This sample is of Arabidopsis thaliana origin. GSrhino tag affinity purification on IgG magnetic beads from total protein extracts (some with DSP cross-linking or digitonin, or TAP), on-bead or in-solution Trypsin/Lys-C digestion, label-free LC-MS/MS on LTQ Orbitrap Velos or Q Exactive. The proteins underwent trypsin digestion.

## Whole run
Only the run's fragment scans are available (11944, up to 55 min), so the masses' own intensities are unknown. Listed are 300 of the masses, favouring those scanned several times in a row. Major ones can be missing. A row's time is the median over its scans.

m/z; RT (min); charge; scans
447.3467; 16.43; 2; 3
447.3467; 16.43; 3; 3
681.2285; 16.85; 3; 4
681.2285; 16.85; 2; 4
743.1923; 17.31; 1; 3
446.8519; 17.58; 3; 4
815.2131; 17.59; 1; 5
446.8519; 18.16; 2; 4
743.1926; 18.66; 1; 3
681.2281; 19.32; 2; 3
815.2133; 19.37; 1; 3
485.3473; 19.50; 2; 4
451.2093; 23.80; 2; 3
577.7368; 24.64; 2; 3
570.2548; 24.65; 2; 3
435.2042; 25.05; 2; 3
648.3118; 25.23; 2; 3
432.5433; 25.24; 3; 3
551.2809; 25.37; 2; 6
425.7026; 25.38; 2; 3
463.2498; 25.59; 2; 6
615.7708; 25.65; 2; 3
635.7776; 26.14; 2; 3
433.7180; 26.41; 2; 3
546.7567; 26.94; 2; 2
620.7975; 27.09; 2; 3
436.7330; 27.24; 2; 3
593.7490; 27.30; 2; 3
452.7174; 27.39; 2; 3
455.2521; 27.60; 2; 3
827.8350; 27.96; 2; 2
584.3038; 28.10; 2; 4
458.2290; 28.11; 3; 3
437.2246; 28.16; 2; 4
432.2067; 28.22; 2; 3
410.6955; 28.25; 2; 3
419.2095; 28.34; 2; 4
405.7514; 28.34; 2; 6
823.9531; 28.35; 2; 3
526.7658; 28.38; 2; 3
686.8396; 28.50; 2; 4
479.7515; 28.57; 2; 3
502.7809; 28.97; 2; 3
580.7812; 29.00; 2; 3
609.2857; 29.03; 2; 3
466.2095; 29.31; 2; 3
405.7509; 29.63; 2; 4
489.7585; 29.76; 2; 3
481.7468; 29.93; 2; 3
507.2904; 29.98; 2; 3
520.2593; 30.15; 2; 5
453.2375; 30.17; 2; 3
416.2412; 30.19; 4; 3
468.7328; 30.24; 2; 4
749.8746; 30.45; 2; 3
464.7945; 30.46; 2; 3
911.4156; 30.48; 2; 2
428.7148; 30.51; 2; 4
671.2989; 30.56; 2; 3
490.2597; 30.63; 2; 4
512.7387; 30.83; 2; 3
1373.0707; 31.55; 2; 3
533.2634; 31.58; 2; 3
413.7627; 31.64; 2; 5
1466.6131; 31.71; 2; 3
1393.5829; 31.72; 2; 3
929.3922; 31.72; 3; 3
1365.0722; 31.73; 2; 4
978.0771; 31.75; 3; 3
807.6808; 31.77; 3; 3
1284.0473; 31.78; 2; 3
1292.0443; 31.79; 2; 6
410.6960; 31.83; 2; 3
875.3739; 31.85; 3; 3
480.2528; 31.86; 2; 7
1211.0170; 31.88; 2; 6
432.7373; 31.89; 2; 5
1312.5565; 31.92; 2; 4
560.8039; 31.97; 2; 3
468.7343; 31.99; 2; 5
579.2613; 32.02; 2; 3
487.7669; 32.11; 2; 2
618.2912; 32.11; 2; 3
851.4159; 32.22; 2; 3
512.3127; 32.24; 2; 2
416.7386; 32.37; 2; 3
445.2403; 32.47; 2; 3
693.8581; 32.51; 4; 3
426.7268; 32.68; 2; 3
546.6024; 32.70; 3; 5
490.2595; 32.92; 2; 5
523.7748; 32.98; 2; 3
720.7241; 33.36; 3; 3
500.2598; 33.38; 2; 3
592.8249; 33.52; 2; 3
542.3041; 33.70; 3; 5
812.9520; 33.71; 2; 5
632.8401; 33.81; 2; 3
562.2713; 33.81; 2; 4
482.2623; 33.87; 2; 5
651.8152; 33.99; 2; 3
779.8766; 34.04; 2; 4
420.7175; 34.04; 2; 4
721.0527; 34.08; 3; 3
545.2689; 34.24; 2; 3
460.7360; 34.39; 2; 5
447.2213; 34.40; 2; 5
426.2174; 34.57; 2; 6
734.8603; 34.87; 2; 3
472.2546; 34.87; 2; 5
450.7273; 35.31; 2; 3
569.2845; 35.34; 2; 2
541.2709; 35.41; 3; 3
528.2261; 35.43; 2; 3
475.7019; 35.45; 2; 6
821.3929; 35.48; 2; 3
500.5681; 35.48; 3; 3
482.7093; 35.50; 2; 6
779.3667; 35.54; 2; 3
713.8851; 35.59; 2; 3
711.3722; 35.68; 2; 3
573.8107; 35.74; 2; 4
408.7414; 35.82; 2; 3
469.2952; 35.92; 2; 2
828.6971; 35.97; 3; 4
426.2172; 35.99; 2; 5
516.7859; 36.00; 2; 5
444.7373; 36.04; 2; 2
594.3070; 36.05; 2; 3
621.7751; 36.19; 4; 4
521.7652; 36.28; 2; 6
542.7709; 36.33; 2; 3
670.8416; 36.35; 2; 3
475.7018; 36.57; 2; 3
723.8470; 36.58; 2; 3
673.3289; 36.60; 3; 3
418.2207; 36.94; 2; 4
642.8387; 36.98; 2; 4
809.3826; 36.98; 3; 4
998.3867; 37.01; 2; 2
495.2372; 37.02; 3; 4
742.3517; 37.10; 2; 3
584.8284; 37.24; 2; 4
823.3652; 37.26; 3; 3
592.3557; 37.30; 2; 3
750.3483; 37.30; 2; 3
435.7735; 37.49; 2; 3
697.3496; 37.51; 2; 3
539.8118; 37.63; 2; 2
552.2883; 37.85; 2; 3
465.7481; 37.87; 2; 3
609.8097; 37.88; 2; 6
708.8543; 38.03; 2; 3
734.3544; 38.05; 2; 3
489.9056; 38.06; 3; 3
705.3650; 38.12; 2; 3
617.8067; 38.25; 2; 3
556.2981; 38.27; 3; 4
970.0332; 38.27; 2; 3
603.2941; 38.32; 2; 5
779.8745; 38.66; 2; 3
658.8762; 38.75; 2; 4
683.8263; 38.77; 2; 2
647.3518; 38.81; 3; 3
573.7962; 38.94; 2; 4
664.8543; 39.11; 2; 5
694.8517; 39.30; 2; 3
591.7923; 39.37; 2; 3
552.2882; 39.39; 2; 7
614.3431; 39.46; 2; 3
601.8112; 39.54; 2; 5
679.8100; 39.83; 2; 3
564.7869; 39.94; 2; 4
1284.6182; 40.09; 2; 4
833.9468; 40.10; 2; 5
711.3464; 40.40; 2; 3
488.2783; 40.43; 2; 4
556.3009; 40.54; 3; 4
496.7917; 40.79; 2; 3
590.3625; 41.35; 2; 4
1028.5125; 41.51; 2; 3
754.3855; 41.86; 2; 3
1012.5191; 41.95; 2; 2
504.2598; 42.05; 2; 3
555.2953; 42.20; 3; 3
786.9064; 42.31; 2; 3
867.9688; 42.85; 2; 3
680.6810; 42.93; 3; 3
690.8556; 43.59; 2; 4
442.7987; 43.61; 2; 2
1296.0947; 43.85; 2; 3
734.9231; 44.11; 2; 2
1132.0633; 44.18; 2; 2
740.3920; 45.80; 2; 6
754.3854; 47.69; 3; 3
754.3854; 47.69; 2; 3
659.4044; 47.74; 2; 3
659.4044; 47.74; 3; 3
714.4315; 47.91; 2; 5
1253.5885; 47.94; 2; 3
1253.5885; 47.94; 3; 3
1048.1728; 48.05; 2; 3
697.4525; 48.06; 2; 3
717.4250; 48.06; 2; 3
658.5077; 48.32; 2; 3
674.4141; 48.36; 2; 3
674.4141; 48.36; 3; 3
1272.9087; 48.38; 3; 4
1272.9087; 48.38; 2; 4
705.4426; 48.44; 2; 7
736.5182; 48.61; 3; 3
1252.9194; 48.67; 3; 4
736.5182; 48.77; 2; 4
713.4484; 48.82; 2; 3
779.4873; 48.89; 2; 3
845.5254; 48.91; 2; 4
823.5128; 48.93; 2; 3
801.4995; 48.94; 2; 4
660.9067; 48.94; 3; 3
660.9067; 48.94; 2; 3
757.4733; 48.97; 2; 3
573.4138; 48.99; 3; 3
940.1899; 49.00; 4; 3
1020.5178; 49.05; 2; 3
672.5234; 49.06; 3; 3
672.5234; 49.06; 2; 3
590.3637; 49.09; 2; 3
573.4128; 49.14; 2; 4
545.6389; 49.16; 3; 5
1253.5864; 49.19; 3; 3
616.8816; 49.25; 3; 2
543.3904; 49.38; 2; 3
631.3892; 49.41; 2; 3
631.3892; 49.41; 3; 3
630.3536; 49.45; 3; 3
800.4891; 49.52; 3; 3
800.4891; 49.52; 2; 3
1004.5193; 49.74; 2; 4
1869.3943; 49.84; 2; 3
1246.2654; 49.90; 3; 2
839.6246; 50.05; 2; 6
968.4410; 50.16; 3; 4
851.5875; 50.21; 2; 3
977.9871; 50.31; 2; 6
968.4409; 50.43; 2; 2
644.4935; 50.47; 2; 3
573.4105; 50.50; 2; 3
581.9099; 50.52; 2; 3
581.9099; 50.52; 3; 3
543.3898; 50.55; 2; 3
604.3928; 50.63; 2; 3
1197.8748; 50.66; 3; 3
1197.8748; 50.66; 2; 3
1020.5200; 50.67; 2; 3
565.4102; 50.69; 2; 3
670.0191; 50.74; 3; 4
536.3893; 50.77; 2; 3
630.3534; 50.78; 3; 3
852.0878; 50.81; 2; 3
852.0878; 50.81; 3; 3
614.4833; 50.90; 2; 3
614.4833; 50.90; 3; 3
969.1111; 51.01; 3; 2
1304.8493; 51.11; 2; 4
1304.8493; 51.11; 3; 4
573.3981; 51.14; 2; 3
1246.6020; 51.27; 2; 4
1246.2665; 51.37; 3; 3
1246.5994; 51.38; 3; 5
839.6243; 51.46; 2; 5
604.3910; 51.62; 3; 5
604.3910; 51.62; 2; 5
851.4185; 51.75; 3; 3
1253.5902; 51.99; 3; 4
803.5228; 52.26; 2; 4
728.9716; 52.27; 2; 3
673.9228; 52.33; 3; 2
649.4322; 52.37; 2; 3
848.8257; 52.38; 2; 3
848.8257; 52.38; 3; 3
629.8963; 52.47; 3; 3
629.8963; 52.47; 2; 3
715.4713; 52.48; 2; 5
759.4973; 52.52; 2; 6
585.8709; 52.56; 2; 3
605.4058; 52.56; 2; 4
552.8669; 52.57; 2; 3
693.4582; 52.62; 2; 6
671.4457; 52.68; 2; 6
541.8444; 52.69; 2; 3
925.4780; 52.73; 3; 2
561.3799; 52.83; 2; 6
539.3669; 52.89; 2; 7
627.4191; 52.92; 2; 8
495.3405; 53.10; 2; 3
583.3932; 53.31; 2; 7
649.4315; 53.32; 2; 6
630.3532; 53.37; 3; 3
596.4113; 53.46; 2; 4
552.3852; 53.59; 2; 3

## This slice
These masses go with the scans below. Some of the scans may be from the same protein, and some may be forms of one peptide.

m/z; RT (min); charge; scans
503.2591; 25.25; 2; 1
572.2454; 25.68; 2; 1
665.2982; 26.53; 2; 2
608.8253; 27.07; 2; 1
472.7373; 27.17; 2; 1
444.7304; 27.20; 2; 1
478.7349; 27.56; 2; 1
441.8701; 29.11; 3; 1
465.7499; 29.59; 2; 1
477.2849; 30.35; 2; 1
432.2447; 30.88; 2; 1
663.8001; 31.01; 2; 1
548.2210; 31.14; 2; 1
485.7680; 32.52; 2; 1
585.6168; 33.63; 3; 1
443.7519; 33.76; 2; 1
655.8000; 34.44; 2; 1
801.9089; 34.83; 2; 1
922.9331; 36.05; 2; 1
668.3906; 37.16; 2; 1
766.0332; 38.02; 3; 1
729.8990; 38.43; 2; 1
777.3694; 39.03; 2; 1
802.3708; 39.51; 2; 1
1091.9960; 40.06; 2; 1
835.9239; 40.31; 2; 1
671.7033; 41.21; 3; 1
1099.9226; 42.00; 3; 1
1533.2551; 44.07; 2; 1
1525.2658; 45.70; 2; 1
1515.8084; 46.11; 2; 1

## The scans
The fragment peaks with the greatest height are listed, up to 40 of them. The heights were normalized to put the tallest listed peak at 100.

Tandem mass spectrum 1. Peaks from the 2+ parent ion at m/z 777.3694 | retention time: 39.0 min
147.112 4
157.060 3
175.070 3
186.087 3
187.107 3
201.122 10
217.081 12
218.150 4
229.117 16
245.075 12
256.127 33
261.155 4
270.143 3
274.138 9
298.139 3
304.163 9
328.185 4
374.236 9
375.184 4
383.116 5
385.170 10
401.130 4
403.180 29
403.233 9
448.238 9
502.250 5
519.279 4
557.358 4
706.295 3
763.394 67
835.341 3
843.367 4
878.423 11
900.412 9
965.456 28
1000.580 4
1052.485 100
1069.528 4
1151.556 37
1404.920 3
Interpretation: SSVEVSSDPFATEAK
Confidence: 0.99
Interpreted peaks: y(1) 147.112, b(2)-H2O 157.060, b(2) 175.070, int SV 187.107, y(2)-NH3 201.122, y(2) 218.150, int VE 229.117, b(3)-H2O 256.127, b(3) 274.138, int VEV 328.185, a(4) 375.184, b(4)-H2O 385.170, b(4) 403.180, y(4) 448.238, b(5) 502.250, y(5) 519.279, y(7) 763.394, y(8) 878.423, y(9) 965.456, y(10) 1052.485, y(11) 1151.556

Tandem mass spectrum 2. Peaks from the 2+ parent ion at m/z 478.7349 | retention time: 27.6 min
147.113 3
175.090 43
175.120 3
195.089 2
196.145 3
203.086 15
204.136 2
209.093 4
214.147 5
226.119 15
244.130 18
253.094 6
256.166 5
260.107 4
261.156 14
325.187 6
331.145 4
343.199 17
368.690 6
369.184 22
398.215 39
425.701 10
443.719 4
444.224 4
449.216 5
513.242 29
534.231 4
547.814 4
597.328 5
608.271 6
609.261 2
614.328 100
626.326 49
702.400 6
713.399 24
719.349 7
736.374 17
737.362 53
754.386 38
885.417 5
Interpretation: AMQIDHGGK
Confidence: 0.99
Interpreted peaks: y(1) 147.113, a(2) 175.090, int HG 195.089, b(2) 203.086, y(2) 204.136, y(3)-NH3 244.130, int DH 253.094, int MQ 260.107, y(3) 261.156, b(3) 331.145, y(7)-H2O²⁺ 368.690, y(7)-NH3²⁺ 369.184, y(4) 398.215, b(4) 444.224, y(5) 513.242, y(6) 626.326, y(7)-H2O 736.374, y(7)-NH3 737.362, y(7) 754.386, y(8) 885.417

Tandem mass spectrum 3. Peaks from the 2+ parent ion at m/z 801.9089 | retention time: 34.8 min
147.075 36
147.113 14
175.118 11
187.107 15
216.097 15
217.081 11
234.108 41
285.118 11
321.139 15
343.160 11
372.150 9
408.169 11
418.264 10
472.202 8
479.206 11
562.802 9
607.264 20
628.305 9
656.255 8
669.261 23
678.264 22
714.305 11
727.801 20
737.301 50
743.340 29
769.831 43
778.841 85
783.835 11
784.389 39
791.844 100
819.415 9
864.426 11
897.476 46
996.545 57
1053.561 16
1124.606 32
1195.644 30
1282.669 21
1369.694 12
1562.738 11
Interpretation: KEGNAQGVLVGAASSSQ
Confidence: 0.99
Interpreted peaks: y(1) 147.075, y(2)-H2O 216.097, y(2)-NH3 217.081, y(2) 234.108, y(3) 321.139, int EGNA 372.150, y(4) 408.169, y(5) 479.206, b(12)²⁺ 562.802, y(7) 607.264, b(6) 628.305, b(8) 784.389, y(9) 819.415, b(9) 897.476, b(10) 996.545, b(11) 1053.561, b(12) 1124.606, b(13) 1195.644, b(14) 1282.669, b(15) 1369.694

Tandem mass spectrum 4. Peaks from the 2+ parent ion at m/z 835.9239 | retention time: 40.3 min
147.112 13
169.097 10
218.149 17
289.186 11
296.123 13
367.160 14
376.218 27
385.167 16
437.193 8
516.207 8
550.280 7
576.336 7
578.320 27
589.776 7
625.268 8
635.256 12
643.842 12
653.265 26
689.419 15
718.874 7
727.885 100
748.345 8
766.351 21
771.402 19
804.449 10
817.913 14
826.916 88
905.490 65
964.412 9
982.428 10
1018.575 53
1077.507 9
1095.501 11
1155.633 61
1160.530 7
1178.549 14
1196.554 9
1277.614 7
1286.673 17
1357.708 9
Interpretation: ESPAMHITDLTVSAAK
Confidence: 0.99
Interpreted peaks: y(1) 147.112, int PA 169.097, y(2) 218.149, y(3) 289.186, b(3)-H2O 296.123, b(4)-H2O 367.160, y(4) 376.218, b(4) 385.167, int PAMH 437.193, b(5) 516.207, int PAMHI 550.280, y(6) 576.336, y(11)²⁺ 578.320, b(11)-H2O²⁺ 589.776, b(6)-H2O 635.256, y(12)²⁺ 643.842, b(6) 653.265, y(7) 689.419, y(14)-H2O²⁺ 718.874, y(14)²⁺ 727.885, b(7)-H2O 748.345, b(7) 766.351, y(15)²⁺ 771.402, y(8) 804.449, prec-H2O²⁺ 826.916, y(9) 905.490, b(9)-H2O 964.412, b(9) 982.428, y(10) 1018.575, b(10)-H2O 1077.507, b(10) 1095.501, y(11) 1155.633, b(11)-H2O 1178.549, b(11) 1196.554, b(12)-H2O 1277.614, y(12) 1286.673, y(13) 1357.708

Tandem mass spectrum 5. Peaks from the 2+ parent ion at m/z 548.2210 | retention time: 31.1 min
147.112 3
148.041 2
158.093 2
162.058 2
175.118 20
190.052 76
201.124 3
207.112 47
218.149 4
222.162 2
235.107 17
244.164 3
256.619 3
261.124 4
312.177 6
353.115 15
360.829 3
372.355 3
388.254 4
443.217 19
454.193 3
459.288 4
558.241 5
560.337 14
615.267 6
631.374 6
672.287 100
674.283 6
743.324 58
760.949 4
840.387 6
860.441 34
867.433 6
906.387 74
Interpretation: [Acetyl]-M[Oxidation]YAGGDMHR
Confidence: 0.99
Interpreted peaks: y(1)-NH3 158.093, a(1) 162.058, y(1) 175.118, b(1) 190.052, int YA-CO 207.112, int YA 235.107, y(2) 312.177, b(2) 353.115, y(3) 443.217, y(4) 558.241, y(5) 615.267, y(6) 672.287, y(7) 743.324, y(8) 906.387

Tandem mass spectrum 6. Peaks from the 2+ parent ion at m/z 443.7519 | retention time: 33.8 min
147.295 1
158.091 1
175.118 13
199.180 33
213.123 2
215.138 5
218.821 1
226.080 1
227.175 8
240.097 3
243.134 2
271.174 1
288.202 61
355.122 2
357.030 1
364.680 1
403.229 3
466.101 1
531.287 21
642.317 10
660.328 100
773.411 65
Interpretation: ILEQDIR
Confidence: 0.99
Interpreted peaks: y(1)-NH3 158.091, y(1) 175.118, a(2) 199.180, int LE-CO 215.138, b(2) 227.175, int LE 243.134, y(2)-NH3 271.174, y(2) 288.202, y(3) 403.229, y(4) 531.287, y(5)-H2O 642.317, y(5) 660.328, y(6) 773.411

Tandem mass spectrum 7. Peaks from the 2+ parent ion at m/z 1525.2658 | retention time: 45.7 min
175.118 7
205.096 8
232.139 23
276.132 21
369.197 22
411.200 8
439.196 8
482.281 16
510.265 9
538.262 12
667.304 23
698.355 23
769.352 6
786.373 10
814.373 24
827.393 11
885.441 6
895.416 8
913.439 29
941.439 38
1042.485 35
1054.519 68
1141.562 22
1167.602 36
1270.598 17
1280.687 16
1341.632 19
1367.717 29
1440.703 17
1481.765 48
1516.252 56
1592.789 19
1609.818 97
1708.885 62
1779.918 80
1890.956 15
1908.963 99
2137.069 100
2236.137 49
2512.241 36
Interpretation: GFAYVEFVEVEAVQNSLILNESELHGR
Confidence: 0.99
Interpreted peaks: y(1) 175.118, b(2) 205.096, y(2) 232.139, b(3) 276.132, y(3) 369.197, a(4) 411.200, b(4) 439.196, y(4) 482.281, a(5) 510.265, b(5) 538.262, b(6) 667.304, y(6) 698.355, a(7) 786.373, b(7) 814.373, y(7) 827.393, a(8) 885.441, b(8) 913.439, y(8) 941.439, b(9) 1042.485, y(9) 1054.519, b(10) 1141.562, y(10) 1167.602, b(11) 1270.598, y(11) 1280.687, b(12) 1341.632, y(12) 1367.717, b(13) 1440.703, y(13) 1481.765, prec-H2O²⁺ 1516.252, y(14)-NH3 1592.789, y(14) 1609.818, y(15) 1708.885, y(16) 1779.918, y(17)-H2O 1890.956, y(17) 1908.963, y(19) 2137.069, y(20) 2236.137, y(22) 2512.241

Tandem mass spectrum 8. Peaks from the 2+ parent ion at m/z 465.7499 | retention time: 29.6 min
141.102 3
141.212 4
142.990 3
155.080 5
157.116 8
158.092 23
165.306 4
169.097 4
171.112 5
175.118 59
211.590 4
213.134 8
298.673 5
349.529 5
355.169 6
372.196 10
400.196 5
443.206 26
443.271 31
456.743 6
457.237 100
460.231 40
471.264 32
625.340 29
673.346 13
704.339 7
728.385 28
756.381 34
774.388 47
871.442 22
Interpretation: RTNVPGMR
Confidence: 0.99
Interpreted peaks: int PG 155.080, y(1)-NH3 158.092, y(1) 175.118, b(3)-NH3 355.169, b(3) 372.196, y(4)-NH3 443.206, a(4) 443.271, prec-H2O²⁺ 456.743, prec-NH3²⁺ 457.237, y(4) 460.231, b(4) 471.264, b(6) 625.340, y(6) 673.346, a(7) 728.385, b(7) 756.381, y(7) 774.388

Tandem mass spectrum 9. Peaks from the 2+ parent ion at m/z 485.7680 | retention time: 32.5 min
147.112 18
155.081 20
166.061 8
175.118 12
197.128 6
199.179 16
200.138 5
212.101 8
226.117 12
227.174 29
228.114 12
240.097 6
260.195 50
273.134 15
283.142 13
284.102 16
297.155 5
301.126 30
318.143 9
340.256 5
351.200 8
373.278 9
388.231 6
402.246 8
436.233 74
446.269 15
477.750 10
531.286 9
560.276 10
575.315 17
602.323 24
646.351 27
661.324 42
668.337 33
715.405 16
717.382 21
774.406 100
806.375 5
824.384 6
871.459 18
Interpretation: VPGAAEASIR
Confidence: 0.99
Interpreted peaks: y(1) 175.118, b(2) 197.128, int PGA 226.117, int PGAA 297.155, y(9)²⁺ 436.233, y(4) 446.269, y(5) 575.315, y(6) 646.351, y(7) 717.382, y(8) 774.406, y(9) 871.459

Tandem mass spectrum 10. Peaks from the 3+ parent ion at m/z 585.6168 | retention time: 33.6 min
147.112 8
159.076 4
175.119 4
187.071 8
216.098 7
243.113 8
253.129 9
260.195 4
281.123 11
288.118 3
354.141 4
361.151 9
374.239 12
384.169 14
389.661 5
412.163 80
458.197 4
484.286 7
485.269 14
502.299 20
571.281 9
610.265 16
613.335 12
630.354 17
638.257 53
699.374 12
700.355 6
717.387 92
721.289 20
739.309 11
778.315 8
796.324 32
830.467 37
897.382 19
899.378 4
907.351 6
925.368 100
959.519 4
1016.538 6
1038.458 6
Interpretation: HE[Methyl]MPETGELSQQNIK
Confidence: 0.90
Interpreted peaks: y(1) 147.112, int TG 159.076, int GE 187.071, int SQ 216.098, a(2) 253.129, y(2) 260.195, b(2) 281.123, int ETG 288.118, b(6)-H2O²⁺ 361.151, y(3) 374.239, a(3) 384.169, b(7)-H2O²⁺ 389.661, b(3) 412.163, int SQQN 458.197, y(4)-H2O 484.286, y(4)-NH3 485.269, y(4) 502.299, a(5) 610.265, y(5)-NH3 613.335, y(5) 630.354, b(5) 638.257, y(6)-H2O 699.374, y(6)-NH3 700.355, y(6) 717.387, b(6)-H2O 721.289, b(6) 739.309, b(7)-H2O 778.315, b(7) 796.324, y(7) 830.467, b(8)-H2O 907.351, b(8) 925.368, y(8) 959.519, y(9) 1016.538, b(9) 1038.458

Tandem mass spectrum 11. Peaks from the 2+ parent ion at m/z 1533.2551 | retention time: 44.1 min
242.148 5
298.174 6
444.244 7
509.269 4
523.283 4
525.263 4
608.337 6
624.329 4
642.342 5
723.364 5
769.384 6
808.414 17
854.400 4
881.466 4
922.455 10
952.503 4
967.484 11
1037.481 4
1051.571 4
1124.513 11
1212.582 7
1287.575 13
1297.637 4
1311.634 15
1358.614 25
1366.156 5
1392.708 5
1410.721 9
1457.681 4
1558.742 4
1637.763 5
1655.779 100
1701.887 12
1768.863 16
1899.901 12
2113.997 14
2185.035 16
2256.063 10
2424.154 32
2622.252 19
Interpretation: TTLQPTPAAAVDMLPTVAYSDNPSTSFAAK
Confidence: 0.99
Interpreted peaks: int LQ 242.148, b(3)-H2O 298.174, b(4) 444.244, int PTPAAA 509.269, y(5) 523.283, int PAAAVD 525.263, y(6) 624.329, b(6) 642.342, y(8) 808.414, b(9) 881.466, y(9) 922.455, b(10) 952.503, y(10) 1037.481, b(11) 1051.571, y(11) 1124.513, y(24)²⁺ 1212.582, y(12) 1287.575, b(13) 1297.637, y(26)²⁺ 1311.634, y(13) 1358.614, b(14)-H2O 1392.708, b(14) 1410.721, y(14) 1457.681, y(16)-H2O 1637.763, y(16) 1655.779, y(17) 1768.863, y(18) 1899.901, y(20) 2113.997, y(21) 2185.035, y(22) 2256.063, y(24) 2424.154, y(26) 2622.252

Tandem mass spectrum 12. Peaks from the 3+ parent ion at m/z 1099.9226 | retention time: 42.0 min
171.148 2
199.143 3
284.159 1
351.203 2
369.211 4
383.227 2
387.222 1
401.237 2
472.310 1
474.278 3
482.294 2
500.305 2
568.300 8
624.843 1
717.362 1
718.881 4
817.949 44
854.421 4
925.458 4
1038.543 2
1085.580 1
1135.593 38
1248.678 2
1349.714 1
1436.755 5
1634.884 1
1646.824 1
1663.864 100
Interpretation: unassigned

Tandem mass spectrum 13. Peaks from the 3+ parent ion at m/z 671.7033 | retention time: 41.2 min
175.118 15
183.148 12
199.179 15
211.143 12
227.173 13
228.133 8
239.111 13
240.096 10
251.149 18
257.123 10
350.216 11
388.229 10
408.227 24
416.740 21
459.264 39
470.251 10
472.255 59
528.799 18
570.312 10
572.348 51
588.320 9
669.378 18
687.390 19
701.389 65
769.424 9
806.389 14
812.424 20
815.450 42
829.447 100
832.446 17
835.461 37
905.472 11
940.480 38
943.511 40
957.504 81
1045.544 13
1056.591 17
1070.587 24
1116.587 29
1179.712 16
Interpretation: LHVHTVQQLQQELANVR
Confidence: 0.99
Interpreted peaks: y(1) 175.118, int VQ 228.133, int HT 239.111, b(2) 251.149, int QQ 257.123, b(3) 350.216, y(3) 388.229, b(7)²⁺ 408.227, y(4) 459.264, y(8)-H2O²⁺ 470.251, b(8)²⁺ 472.255, b(9)²⁺ 528.799, b(5)-H2O 570.312, y(5) 572.348, b(5) 588.320, b(6)-H2O 669.378, b(6) 687.390, y(6) 701.389, y(7)-NH3 812.424, b(7) 815.450, y(7) 829.447, y(14)²⁺ 832.446, y(8)-NH3 940.480, b(8) 943.511, y(8) 957.504, b(9) 1056.591, y(9) 1070.587

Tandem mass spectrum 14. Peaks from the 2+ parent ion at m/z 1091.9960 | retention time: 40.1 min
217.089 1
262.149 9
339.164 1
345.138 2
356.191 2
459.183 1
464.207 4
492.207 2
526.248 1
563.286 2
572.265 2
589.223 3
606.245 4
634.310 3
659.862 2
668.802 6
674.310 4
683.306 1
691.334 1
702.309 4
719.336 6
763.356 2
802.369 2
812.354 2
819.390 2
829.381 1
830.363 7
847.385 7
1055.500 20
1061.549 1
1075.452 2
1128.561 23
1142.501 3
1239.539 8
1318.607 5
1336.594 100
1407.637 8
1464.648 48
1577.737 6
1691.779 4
Interpretation: FSEQNIGAPPSYEEAVSDSR
Confidence: 0.99
Interpreted peaks: y(2) 262.149, int SEQ 345.138, int QNI 356.191, int SEQN 459.183, y(4) 464.207, b(4) 492.207, y(5) 563.286, b(5)-NH3 589.223, b(5) 606.245, y(6) 634.310, y(12)²⁺ 668.802, a(6) 691.334, b(6)-NH3 702.309, b(6) 719.336, y(7) 763.356, b(8)-H2O 829.381, b(8)-NH3 830.363, b(8) 847.385, y(10) 1142.501, y(11) 1239.539, y(12)-H2O 1318.607, y(12) 1336.594, y(13) 1407.637, y(14) 1464.648, y(15) 1577.737, y(16) 1691.779

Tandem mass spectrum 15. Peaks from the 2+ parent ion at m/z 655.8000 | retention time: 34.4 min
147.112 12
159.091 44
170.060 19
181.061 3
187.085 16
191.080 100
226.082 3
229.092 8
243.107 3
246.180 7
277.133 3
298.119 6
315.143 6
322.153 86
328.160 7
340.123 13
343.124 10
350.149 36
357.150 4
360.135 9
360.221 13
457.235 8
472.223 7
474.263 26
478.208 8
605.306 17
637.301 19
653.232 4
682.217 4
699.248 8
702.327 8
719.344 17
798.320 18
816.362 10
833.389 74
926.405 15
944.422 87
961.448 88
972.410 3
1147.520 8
Interpretation: YWQNNMNNVK
Confidence: 0.99
Interpreted peaks: y(1) 147.112, W immonium 159.091, int NN 229.092, int QN 243.107, y(2) 246.180, int WQ 315.143, a(2) 322.153, int NNV 328.160, b(2) 350.149, int QNN 357.150, int NNM 360.135, y(3) 360.221, y(4)-NH3 457.235, y(4) 474.263, b(3) 478.208, y(5) 605.306, y(6)-NH3 702.327, y(6) 719.344, y(7)-NH3 816.362, y(7) 833.389, y(8)-NH3 944.422, y(8) 961.448, y(9) 1147.520

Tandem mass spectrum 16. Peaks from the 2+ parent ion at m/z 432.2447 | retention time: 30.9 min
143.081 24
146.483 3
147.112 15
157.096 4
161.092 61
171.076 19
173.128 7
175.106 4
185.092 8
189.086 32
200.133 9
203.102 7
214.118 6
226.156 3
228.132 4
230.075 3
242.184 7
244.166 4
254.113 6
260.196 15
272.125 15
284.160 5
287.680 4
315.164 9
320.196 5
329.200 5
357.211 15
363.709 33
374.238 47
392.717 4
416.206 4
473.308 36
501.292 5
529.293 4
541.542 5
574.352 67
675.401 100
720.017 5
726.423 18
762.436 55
Interpretation: TSISTNIK
Confidence: 0.75
Interpreted peaks: y(1) 147.112, a(2) 161.092, b(2)-H2O 171.076, b(2) 189.086, int NI 228.132, y(2)-H2O 242.184, y(2) 260.196, b(3)-H2O 284.160, y(6)-H2O²⁺ 329.200, y(3)-NH3 357.211, y(3) 374.238, y(6) 675.401, y(7) 762.436

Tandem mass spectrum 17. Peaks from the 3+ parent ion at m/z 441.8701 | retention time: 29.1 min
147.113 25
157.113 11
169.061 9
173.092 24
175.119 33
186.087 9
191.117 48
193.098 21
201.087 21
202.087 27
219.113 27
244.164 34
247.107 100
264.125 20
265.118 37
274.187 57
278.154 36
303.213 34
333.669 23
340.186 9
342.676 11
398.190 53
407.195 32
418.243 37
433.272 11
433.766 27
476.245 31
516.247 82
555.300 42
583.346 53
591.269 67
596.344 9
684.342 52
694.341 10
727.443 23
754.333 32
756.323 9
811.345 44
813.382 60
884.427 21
Interpretation: EYFAEEHDRK
Confidence: 0.99
Interpreted peaks: y(1) 147.113, int AE-CO 173.092, int FA-CO 191.117, int AE 201.087, int FA 219.113, a(2) 265.118, y(4)²⁺ 278.154, y(2) 303.213, y(5)-H2O²⁺ 333.669, y(5)²⁺ 342.676, y(6)-H2O²⁺ 398.190, y(6)²⁺ 407.195, y(3) 418.243, y(8)²⁺ 516.247, y(4) 555.300, y(5) 684.342, y(6) 813.382, y(7) 884.427

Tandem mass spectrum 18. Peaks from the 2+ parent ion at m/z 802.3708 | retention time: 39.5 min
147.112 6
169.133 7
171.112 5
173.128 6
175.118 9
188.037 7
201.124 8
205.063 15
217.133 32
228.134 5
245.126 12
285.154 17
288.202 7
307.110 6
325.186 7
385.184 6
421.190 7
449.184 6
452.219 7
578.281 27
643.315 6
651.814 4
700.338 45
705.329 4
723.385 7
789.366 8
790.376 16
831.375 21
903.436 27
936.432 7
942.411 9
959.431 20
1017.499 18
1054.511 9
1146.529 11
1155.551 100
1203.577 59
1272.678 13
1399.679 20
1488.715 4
Interpretation: GM[Oxidation]PFPVQMGGGGGGPGGK
Confidence: 0.90
Interpreted peaks: y(1) 147.112, b(2) 205.063, int PF-CO 217.133, int VQ 228.134, int PF 245.126, int PVQ 325.186, b(4)-CH4SO 385.184, a(4) 421.190, b(4) 449.184, y(14)²⁺ 578.281, y(9) 643.315, y(15)²⁺ 651.814, y(10) 700.338, y(11) 831.375, y(12)-NH3 942.411, y(12) 959.431, y(14) 1155.551, y(16) 1399.679

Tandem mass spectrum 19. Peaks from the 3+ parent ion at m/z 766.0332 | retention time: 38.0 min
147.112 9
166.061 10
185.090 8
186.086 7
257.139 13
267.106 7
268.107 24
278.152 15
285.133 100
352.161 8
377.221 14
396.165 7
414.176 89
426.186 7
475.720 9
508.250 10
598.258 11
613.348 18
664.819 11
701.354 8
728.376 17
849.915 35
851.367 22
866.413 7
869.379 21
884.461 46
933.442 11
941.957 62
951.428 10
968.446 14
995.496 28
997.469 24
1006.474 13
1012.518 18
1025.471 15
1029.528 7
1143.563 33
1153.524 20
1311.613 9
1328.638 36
Interpretation: FHEPSPSSVGQMQGVDHVVMK
Confidence: 0.99
Interpreted peaks: y(1) 147.112, int PS 185.090, int GQ 186.086, a(2) 257.139, int HE 267.106, y(2) 278.152, b(2) 285.133, int VDH 352.161, y(3) 377.221, b(3)-H2O 396.165, b(3) 414.176, b(8)-H2O²⁺ 426.186, b(9)-H2O²⁺ 475.720, b(5) 598.258, y(5) 613.348, y(12)²⁺ 664.819, y(6) 728.376, y(16)²⁺ 849.915, b(8)-H2O 851.367, b(8) 869.379, y(8) 884.461, y(18)-NH3²⁺ 933.442, y(18)²⁺ 941.957, b(18)-H2O²⁺ 951.428, b(9) 968.446, y(9)-NH3 995.496, y(19)-H2O²⁺ 997.469, y(19)²⁺ 1006.474, y(9) 1012.518, b(10) 1025.471, y(10) 1143.563, b(11) 1153.524, y(12)-NH3 1311.613, y(12) 1328.638

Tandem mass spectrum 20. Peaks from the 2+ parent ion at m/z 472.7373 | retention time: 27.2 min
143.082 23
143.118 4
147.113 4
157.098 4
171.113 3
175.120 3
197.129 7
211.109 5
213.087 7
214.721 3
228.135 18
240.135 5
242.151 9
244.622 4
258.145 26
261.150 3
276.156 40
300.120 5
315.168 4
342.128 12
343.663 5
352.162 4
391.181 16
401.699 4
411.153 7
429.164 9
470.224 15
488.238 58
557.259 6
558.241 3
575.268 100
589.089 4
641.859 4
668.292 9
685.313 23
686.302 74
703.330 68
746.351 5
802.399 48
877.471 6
Interpretation: AAVQSPDEK
Confidence: 0.99
Interpreted peaks: b(2) 143.082, int AV-CO 143.118, y(1) 147.113, int AV 171.113, int PD 213.087, int VQ 228.135, b(3) 242.151, y(4)²⁺ 244.622, y(2)-H2O 258.145, y(2) 276.156, int SPD 300.120, int VQS 315.168, y(6)²⁺ 352.162, y(3) 391.181, y(7)²⁺ 401.699, int SPDE 429.164, y(4)-H2O 470.224, y(4) 488.238, y(5)-H2O 557.259, y(5)-NH3 558.241, y(5) 575.268, y(6)-H2O 685.313, y(6)-NH3 686.302, y(6) 703.330, y(7) 802.399

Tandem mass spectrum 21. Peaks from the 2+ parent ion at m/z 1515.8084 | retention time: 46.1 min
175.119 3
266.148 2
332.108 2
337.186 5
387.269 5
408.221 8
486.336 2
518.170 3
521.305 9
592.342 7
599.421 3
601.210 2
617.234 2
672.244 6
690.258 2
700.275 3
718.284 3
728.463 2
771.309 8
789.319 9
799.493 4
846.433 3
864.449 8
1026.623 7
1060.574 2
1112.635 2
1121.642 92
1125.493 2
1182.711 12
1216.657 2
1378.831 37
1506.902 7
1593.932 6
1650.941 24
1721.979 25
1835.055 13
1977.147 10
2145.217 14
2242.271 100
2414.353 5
Interpretation: ADSDEVTAPPAAAIAGSQPVGVNIAELVLVR
Confidence: 0.99
Interpreted peaks: y(1) 175.119, int APP 266.148, int SDE 332.108, int APPA 337.186, y(3) 387.269, int PPAAA 408.221, y(4) 486.336, b(5) 518.170, int PPAAAI 521.305, y(5) 599.421, b(6) 617.234, b(7)-H2O 700.275, b(7) 718.284, y(6) 728.463, b(8)-H2O 771.309, b(8) 789.319, y(7) 799.493, y(9) 1026.623, y(23)-H2O²⁺ 1112.635, y(23)²⁺ 1121.642, b(12) 1125.493, y(11) 1182.711, y(13) 1378.831, y(14) 1506.902, y(15) 1593.932, y(16) 1650.941, y(17) 1721.979, y(18) 1835.055, y(20) 1977.147, y(22) 2145.217, y(23) 2242.271, y(25) 2414.353

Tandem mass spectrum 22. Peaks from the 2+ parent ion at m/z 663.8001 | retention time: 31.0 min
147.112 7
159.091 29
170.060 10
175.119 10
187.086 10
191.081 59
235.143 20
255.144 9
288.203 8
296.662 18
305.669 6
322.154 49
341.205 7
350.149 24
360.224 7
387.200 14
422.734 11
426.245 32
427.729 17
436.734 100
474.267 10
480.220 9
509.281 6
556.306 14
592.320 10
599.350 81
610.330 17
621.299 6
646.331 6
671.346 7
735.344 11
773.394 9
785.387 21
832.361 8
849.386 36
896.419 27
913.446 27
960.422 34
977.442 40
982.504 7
Relative to scan 15, this peptide measures about 16.00 Da heavier. The peaks in common include that scan's b(2), y(1), y(3) and y(4). Shifted by that mass: scan 15's y(5) to 621.299, y(6) to 735.344, y(7) to 849.386, y(8) to 977.442.
Interpretation: YWQNNM[Oxidation]NNVK
Confidence: 0.99
Interpreted peaks: y(1) 147.112, W immonium 159.091, a(2) 322.154, b(2) 350.149, y(3) 360.224, y(4) 474.267, y(5) 621.299, y(6)-CH4SO 671.346, y(6) 735.344, y(7)-CH4SO 785.387, y(7)-NH3 832.361, y(7) 849.386, y(8)-CH4SO 913.446, y(8)-NH3 960.422, y(8) 977.442

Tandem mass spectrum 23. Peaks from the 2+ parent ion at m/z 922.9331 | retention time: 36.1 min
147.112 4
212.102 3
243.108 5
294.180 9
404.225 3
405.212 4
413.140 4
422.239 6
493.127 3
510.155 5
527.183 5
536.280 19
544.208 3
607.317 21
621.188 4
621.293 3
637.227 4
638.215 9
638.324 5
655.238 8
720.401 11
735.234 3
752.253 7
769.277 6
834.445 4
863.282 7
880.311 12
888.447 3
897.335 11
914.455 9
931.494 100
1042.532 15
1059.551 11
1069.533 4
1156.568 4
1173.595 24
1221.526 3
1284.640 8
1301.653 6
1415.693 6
Interpretation: GGSNNNQNQPNLANQFK
Confidence: 0.99
Interpreted peaks: y(1) 147.112, int PN 212.102, int NQ 243.108, y(2) 294.180, y(3)-H2O 404.225, y(3)-NH3 405.212, b(5)-NH3 413.140, y(3) 422.239, b(6)-NH3 527.183, y(4) 536.280, b(6) 544.208, y(5) 607.317, int PNLANQ 638.324, b(7)-NH3 655.238, y(6) 720.401, b(8)-NH3 769.277, y(7) 834.445, b(9)-NH3 897.335, y(8) 931.494, y(9)-NH3 1042.532, y(9) 1059.551, y(10)-NH3 1156.568, y(10) 1173.595, b(12)-NH3 1221.526, y(11) 1301.653, y(12) 1415.693

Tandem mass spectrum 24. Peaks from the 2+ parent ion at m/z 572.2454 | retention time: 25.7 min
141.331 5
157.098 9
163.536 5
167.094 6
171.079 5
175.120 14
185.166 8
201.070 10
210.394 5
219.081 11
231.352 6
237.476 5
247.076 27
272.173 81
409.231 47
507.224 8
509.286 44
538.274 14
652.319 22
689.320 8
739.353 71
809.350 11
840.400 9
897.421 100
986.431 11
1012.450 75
Interpretation: MDGTSNEHPR
Confidence: 0.99
Interpreted peaks: y(1) 175.120, a(2) 219.081, b(2) 247.076, y(2) 272.173, y(3) 409.231, y(4) 538.274, y(5) 652.319, y(6) 739.353, y(7) 840.400, y(8) 897.421, y(9) 1012.450

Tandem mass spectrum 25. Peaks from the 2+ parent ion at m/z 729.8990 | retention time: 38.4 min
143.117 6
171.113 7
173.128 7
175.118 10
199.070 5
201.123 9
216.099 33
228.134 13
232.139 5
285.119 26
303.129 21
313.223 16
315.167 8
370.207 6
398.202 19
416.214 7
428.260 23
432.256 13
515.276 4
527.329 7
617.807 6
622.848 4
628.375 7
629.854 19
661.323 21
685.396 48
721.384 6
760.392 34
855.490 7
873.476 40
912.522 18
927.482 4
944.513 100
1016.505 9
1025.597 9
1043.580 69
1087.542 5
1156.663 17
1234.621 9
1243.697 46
Interpretation: SQSLVALVNDKER
Confidence: 0.99
Interpreted peaks: int VA-CO 143.117, int VA 171.113, int SL-CO 173.128, y(1) 175.118, b(2)-NH3 199.070, int SL 201.123, b(2) 216.099, b(3)-H2O 285.119, b(3) 303.129, b(4)-H2O 398.202, b(4) 416.214, y(3) 432.256, b(5) 515.276, y(5) 661.323, prec-NH3²⁺ 721.384, y(6) 760.392, y(7) 873.476, y(8)-NH3 927.482, y(8) 944.513, y(9) 1043.580, y(10) 1156.663, y(11) 1243.697

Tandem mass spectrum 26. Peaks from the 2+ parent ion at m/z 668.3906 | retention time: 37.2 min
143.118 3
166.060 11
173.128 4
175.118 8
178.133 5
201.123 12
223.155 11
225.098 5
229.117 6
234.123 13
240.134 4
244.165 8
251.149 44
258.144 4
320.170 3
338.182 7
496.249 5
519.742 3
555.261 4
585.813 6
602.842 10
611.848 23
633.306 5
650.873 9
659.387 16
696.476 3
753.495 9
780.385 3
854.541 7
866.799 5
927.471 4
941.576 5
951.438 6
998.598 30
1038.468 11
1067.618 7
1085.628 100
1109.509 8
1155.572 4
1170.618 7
Interpretation: LHSGSTGPVVIIR
Confidence: 0.99
Interpreted peaks: y(1) 175.118, a(2) 223.155, int HS 225.098, b(2) 251.149, b(3)-H2O 320.170, b(3) 338.182, y(12)-H2O²⁺ 602.842, y(12)²⁺ 611.848, prec-H2O²⁺ 659.387, y(6) 696.476, y(7) 753.495, y(8) 854.541, y(9) 941.576, y(10) 998.598, y(11)-H2O 1067.618, y(11) 1085.628

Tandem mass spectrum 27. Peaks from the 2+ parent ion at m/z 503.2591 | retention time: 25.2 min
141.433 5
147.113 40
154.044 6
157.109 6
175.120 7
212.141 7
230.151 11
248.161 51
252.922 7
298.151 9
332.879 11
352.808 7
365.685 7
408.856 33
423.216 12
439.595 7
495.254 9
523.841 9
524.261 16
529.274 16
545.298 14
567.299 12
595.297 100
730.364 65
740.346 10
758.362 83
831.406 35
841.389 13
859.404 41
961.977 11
Interpretation: RHETAYTK
Confidence: 0.98
Interpreted peaks: y(1) 147.113, y(2)-H2O 230.151, y(2) 248.161, b(5)²⁺ 298.151, b(3) 423.216, b(4) 524.261, a(5) 567.299, b(5) 595.297, a(6) 730.364, b(6)-H2O 740.346, b(6) 758.362, y(7)-H2O 831.406, b(7)-H2O 841.389, b(7) 859.404

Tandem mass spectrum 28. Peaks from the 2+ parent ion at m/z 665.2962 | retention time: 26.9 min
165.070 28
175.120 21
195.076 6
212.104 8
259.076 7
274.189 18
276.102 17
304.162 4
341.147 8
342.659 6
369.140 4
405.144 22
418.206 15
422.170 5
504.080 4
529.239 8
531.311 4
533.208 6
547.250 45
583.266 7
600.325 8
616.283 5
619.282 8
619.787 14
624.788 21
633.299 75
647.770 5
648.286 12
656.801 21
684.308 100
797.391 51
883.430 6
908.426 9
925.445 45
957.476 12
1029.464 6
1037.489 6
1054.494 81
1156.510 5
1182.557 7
Interpretation: M[Oxidation]QEQLHENER
Confidence: 0.99
Interpreted peaks: y(1) 175.120, b(2)-CH4SO 212.104, b(2)-NH3 259.076, b(2) 276.102, y(2) 304.162, b(3)-CH4SO 341.147, y(5)²⁺ 342.659, b(3) 405.144, y(3) 418.206, y(4)-H2O 529.239, b(4) 533.208, y(4) 547.250, y(9)-NH3²⁺ 583.266, prec-CH4SO²⁺ 633.299, y(5) 684.308, y(6) 797.391, y(7)-NH3 908.426, y(7) 925.445, y(8) 1054.494, y(9) 1182.557

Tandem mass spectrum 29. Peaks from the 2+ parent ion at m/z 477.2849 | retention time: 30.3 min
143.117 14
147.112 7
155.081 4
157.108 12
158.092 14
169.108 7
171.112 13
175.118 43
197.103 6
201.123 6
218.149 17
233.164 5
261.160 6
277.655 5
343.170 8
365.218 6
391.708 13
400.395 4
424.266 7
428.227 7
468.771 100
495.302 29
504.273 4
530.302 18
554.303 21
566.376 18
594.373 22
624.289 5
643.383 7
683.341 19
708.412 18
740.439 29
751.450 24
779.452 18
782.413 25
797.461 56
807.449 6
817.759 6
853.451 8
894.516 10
Interpretation: RGPLAVNAR
Confidence: 0.99
Interpreted peaks: int AV-CO 143.117, int GP 155.081, y(1)-H2O 157.108, y(1)-NH3 158.092, int AV 171.112, y(1) 175.118, b(2)-NH3 197.103, y(3)-NH3 343.170, b(4) 424.266, prec-NH3²⁺ 468.771, b(5) 495.302, y(5) 530.302, a(6) 566.376, b(6) 594.373, y(6) 643.383, b(7) 708.412, y(7) 740.439, a(8) 751.450, b(8) 779.452, y(8) 797.461

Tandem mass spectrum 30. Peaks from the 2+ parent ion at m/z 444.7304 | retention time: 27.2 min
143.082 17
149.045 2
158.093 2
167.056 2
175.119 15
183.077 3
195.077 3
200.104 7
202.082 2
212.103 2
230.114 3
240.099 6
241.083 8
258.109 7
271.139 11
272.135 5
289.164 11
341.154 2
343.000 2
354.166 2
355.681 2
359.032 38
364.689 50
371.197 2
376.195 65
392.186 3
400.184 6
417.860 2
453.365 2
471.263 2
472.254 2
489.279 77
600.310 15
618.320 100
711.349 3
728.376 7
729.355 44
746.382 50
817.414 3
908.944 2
Interpretation: AAQELSNR
Confidence: 0.99
Interpreted peaks: b(2) 143.082, y(1)-NH3 158.093, y(1) 175.119, int AQ 200.104, int SN 202.082, int QE-CO 230.114, int QE-H2O 240.099, int QE 258.109, b(3) 271.139, y(2)-NH3 272.135, y(2) 289.164, y(6)-H2O²⁺ 364.689, y(3) 376.195, b(4) 400.184, y(4)-H2O 471.263, y(4)-NH3 472.254, y(4) 489.279, y(5) 618.320, y(6)-H2O 728.376, y(6)-NH3 729.355, y(6) 746.382, y(7) 817.414

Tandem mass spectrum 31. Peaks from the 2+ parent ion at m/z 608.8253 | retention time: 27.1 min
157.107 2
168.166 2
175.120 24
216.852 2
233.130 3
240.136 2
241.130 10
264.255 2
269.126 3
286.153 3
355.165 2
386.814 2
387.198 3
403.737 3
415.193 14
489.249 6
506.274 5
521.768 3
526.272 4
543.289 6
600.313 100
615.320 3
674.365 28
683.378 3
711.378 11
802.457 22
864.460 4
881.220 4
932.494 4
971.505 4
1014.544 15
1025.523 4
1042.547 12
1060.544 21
Interpretation: REEKPAPYAR
Confidence: 0.99
Interpreted peaks: y(1)-H2O 157.107, y(1) 175.120, b(2)-NH3 269.126, b(2) 286.153, a(3) 387.198, b(3) 415.193, y(4)-NH3 489.249, y(4) 506.274, b(9)²⁺ 521.768, b(4)-NH3 526.272, b(4) 543.289, prec-NH3²⁺ 600.313, y(6) 674.365, b(6) 711.378, y(7) 802.457, b(8) 971.505, a(9) 1014.544, b(9)-NH3 1025.523, b(9) 1042.547, y(9) 1060.544

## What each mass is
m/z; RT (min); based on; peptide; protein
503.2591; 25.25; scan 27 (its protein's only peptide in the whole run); RHETAYTK; FAB2 (or a close relative) (rests on one peptide)
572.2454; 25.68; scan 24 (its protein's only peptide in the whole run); MDGTSNEHPR; PDIL1-3 (rests on one peptide)
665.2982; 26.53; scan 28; M[Oxidation]QEQLHENER; DUF7725 domain-containing protein (A0A178UAS7)
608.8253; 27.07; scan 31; REEKPAPYAR; TSN1 (or a close relative)
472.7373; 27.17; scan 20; AAVQSPDEK; TSN1
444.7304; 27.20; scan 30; AAQELSNR; At1g07360
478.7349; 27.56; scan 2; AMQIDHGGK; HIPP33
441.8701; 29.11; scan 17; EYFAEEHDRK; At1g07360
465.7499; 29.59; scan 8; RTNVPGMR; PABN1
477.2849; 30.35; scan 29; RGPLAVNAR; ALY4
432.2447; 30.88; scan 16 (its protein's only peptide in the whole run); TSISTNIK (uncertain); OXP1, if the peptide is right (rests on one peptide)
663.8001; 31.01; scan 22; YWQNNM[Oxidation]NNVK; FY
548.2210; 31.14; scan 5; [Acetyl]-M[Oxidation]YAGGDMHR; FY
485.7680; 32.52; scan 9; VPGAAEASIR; TSN1 (or a close relative)
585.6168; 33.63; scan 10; HE[Methyl]MPETGELSQQNIK; At1g07360 (or a close relative)
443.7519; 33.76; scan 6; ILEQDIR; At1g07360
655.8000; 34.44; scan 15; YWQNNMNNVK; FY
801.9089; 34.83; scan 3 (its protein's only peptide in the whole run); KEGNAQGVLVGAASSSQ; PFD2 (rests on one peptide)
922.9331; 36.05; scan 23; GGSNNNQNQPNLANQFK; HIPP33
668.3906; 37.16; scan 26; LHSGSTGPVVIIR; SE
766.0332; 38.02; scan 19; FHEPSPSSVGQMQGVDHVVMK; Proline-rich cell wall protein-like (Q8LG11)
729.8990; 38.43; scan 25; SQSLVALVNDKER; EPSIN2
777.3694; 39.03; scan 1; SSVEVSSDPFATEAK; TSN1
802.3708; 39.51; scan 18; GM[Oxidation]PFPVQMGGGGGGPGGK; HIPP33
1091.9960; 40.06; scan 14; FSEQNIGAPPSYEEAVSDSR; EPSIN2
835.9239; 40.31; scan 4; ESPAMHITDLTVSAAK; TSN1
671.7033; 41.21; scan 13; LHVHTVQQLQQELANVR; DUF7725 domain-containing protein (A0A178UAS7)
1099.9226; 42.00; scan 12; not assigned; -
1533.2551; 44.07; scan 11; TTLQPTPAAAVDMLPTVAYSDNPSTSFAAK; FY
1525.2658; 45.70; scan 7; GFAYVEFVEVEAVQNSLILNESELHGR; PABN1
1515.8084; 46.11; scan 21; ADSDEVTAPPAAAIAGSQPVGVNIAELVLVR; TSN1

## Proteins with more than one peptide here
- Scans 1, 4, 9, 20, 21 and 31: 6 peptides of Ribonuclease TUDOR 1 (TSN1, Q8VZG7). These scans cover residues 152-161, 265-279, 426-435, 489-519, 559-574 and 810-818 of its 991 residues. 2 of the peptides could also come from a close relative.
- Scans 2, 18 and 23: 3 peptides of Heavy metal-associated isoprenylated plant protein 33 (HIPP33, F4JZL7). These scans cover residues 79-104 and 305-322 of its 587 residues.
- Scans 5, 11, 15 and 22: 3 peptides of Flowering time control protein FY (FY, Q6NLV4). These scans cover residues 1-9, 84-113 and 191-200 of its 647 residues.
- Scans 6, 10, 17 and 30: 4 peptides of Zinc finger CCCH domain-containing protein 4 (At1g07360, Q9LNV5). These scans cover residues 116-125, 181-195, 239-245 and 279-286 of its 481 residues. 1 of the peptides could also come from a close relative.
- Scans 7 and 8: 2 peptides of Polyadenylate-binding protein 1 (PABN1, Q93VI4). These scans cover residues 144-170 and 178-185 of its 227 residues.
- Scans 13 and 28: 2 peptides of DUF7725 domain-containing protein (At5g53620, A0A178UAS7). These scans cover residues 125-134 and 282-298 of its 682 residues.
- Scans 14 and 25: 2 peptides of Clathrin interactor EPSIN 2 (EPSIN2, Q67YI9). These scans cover residues 133-145 and 281-300 of its 895 residues.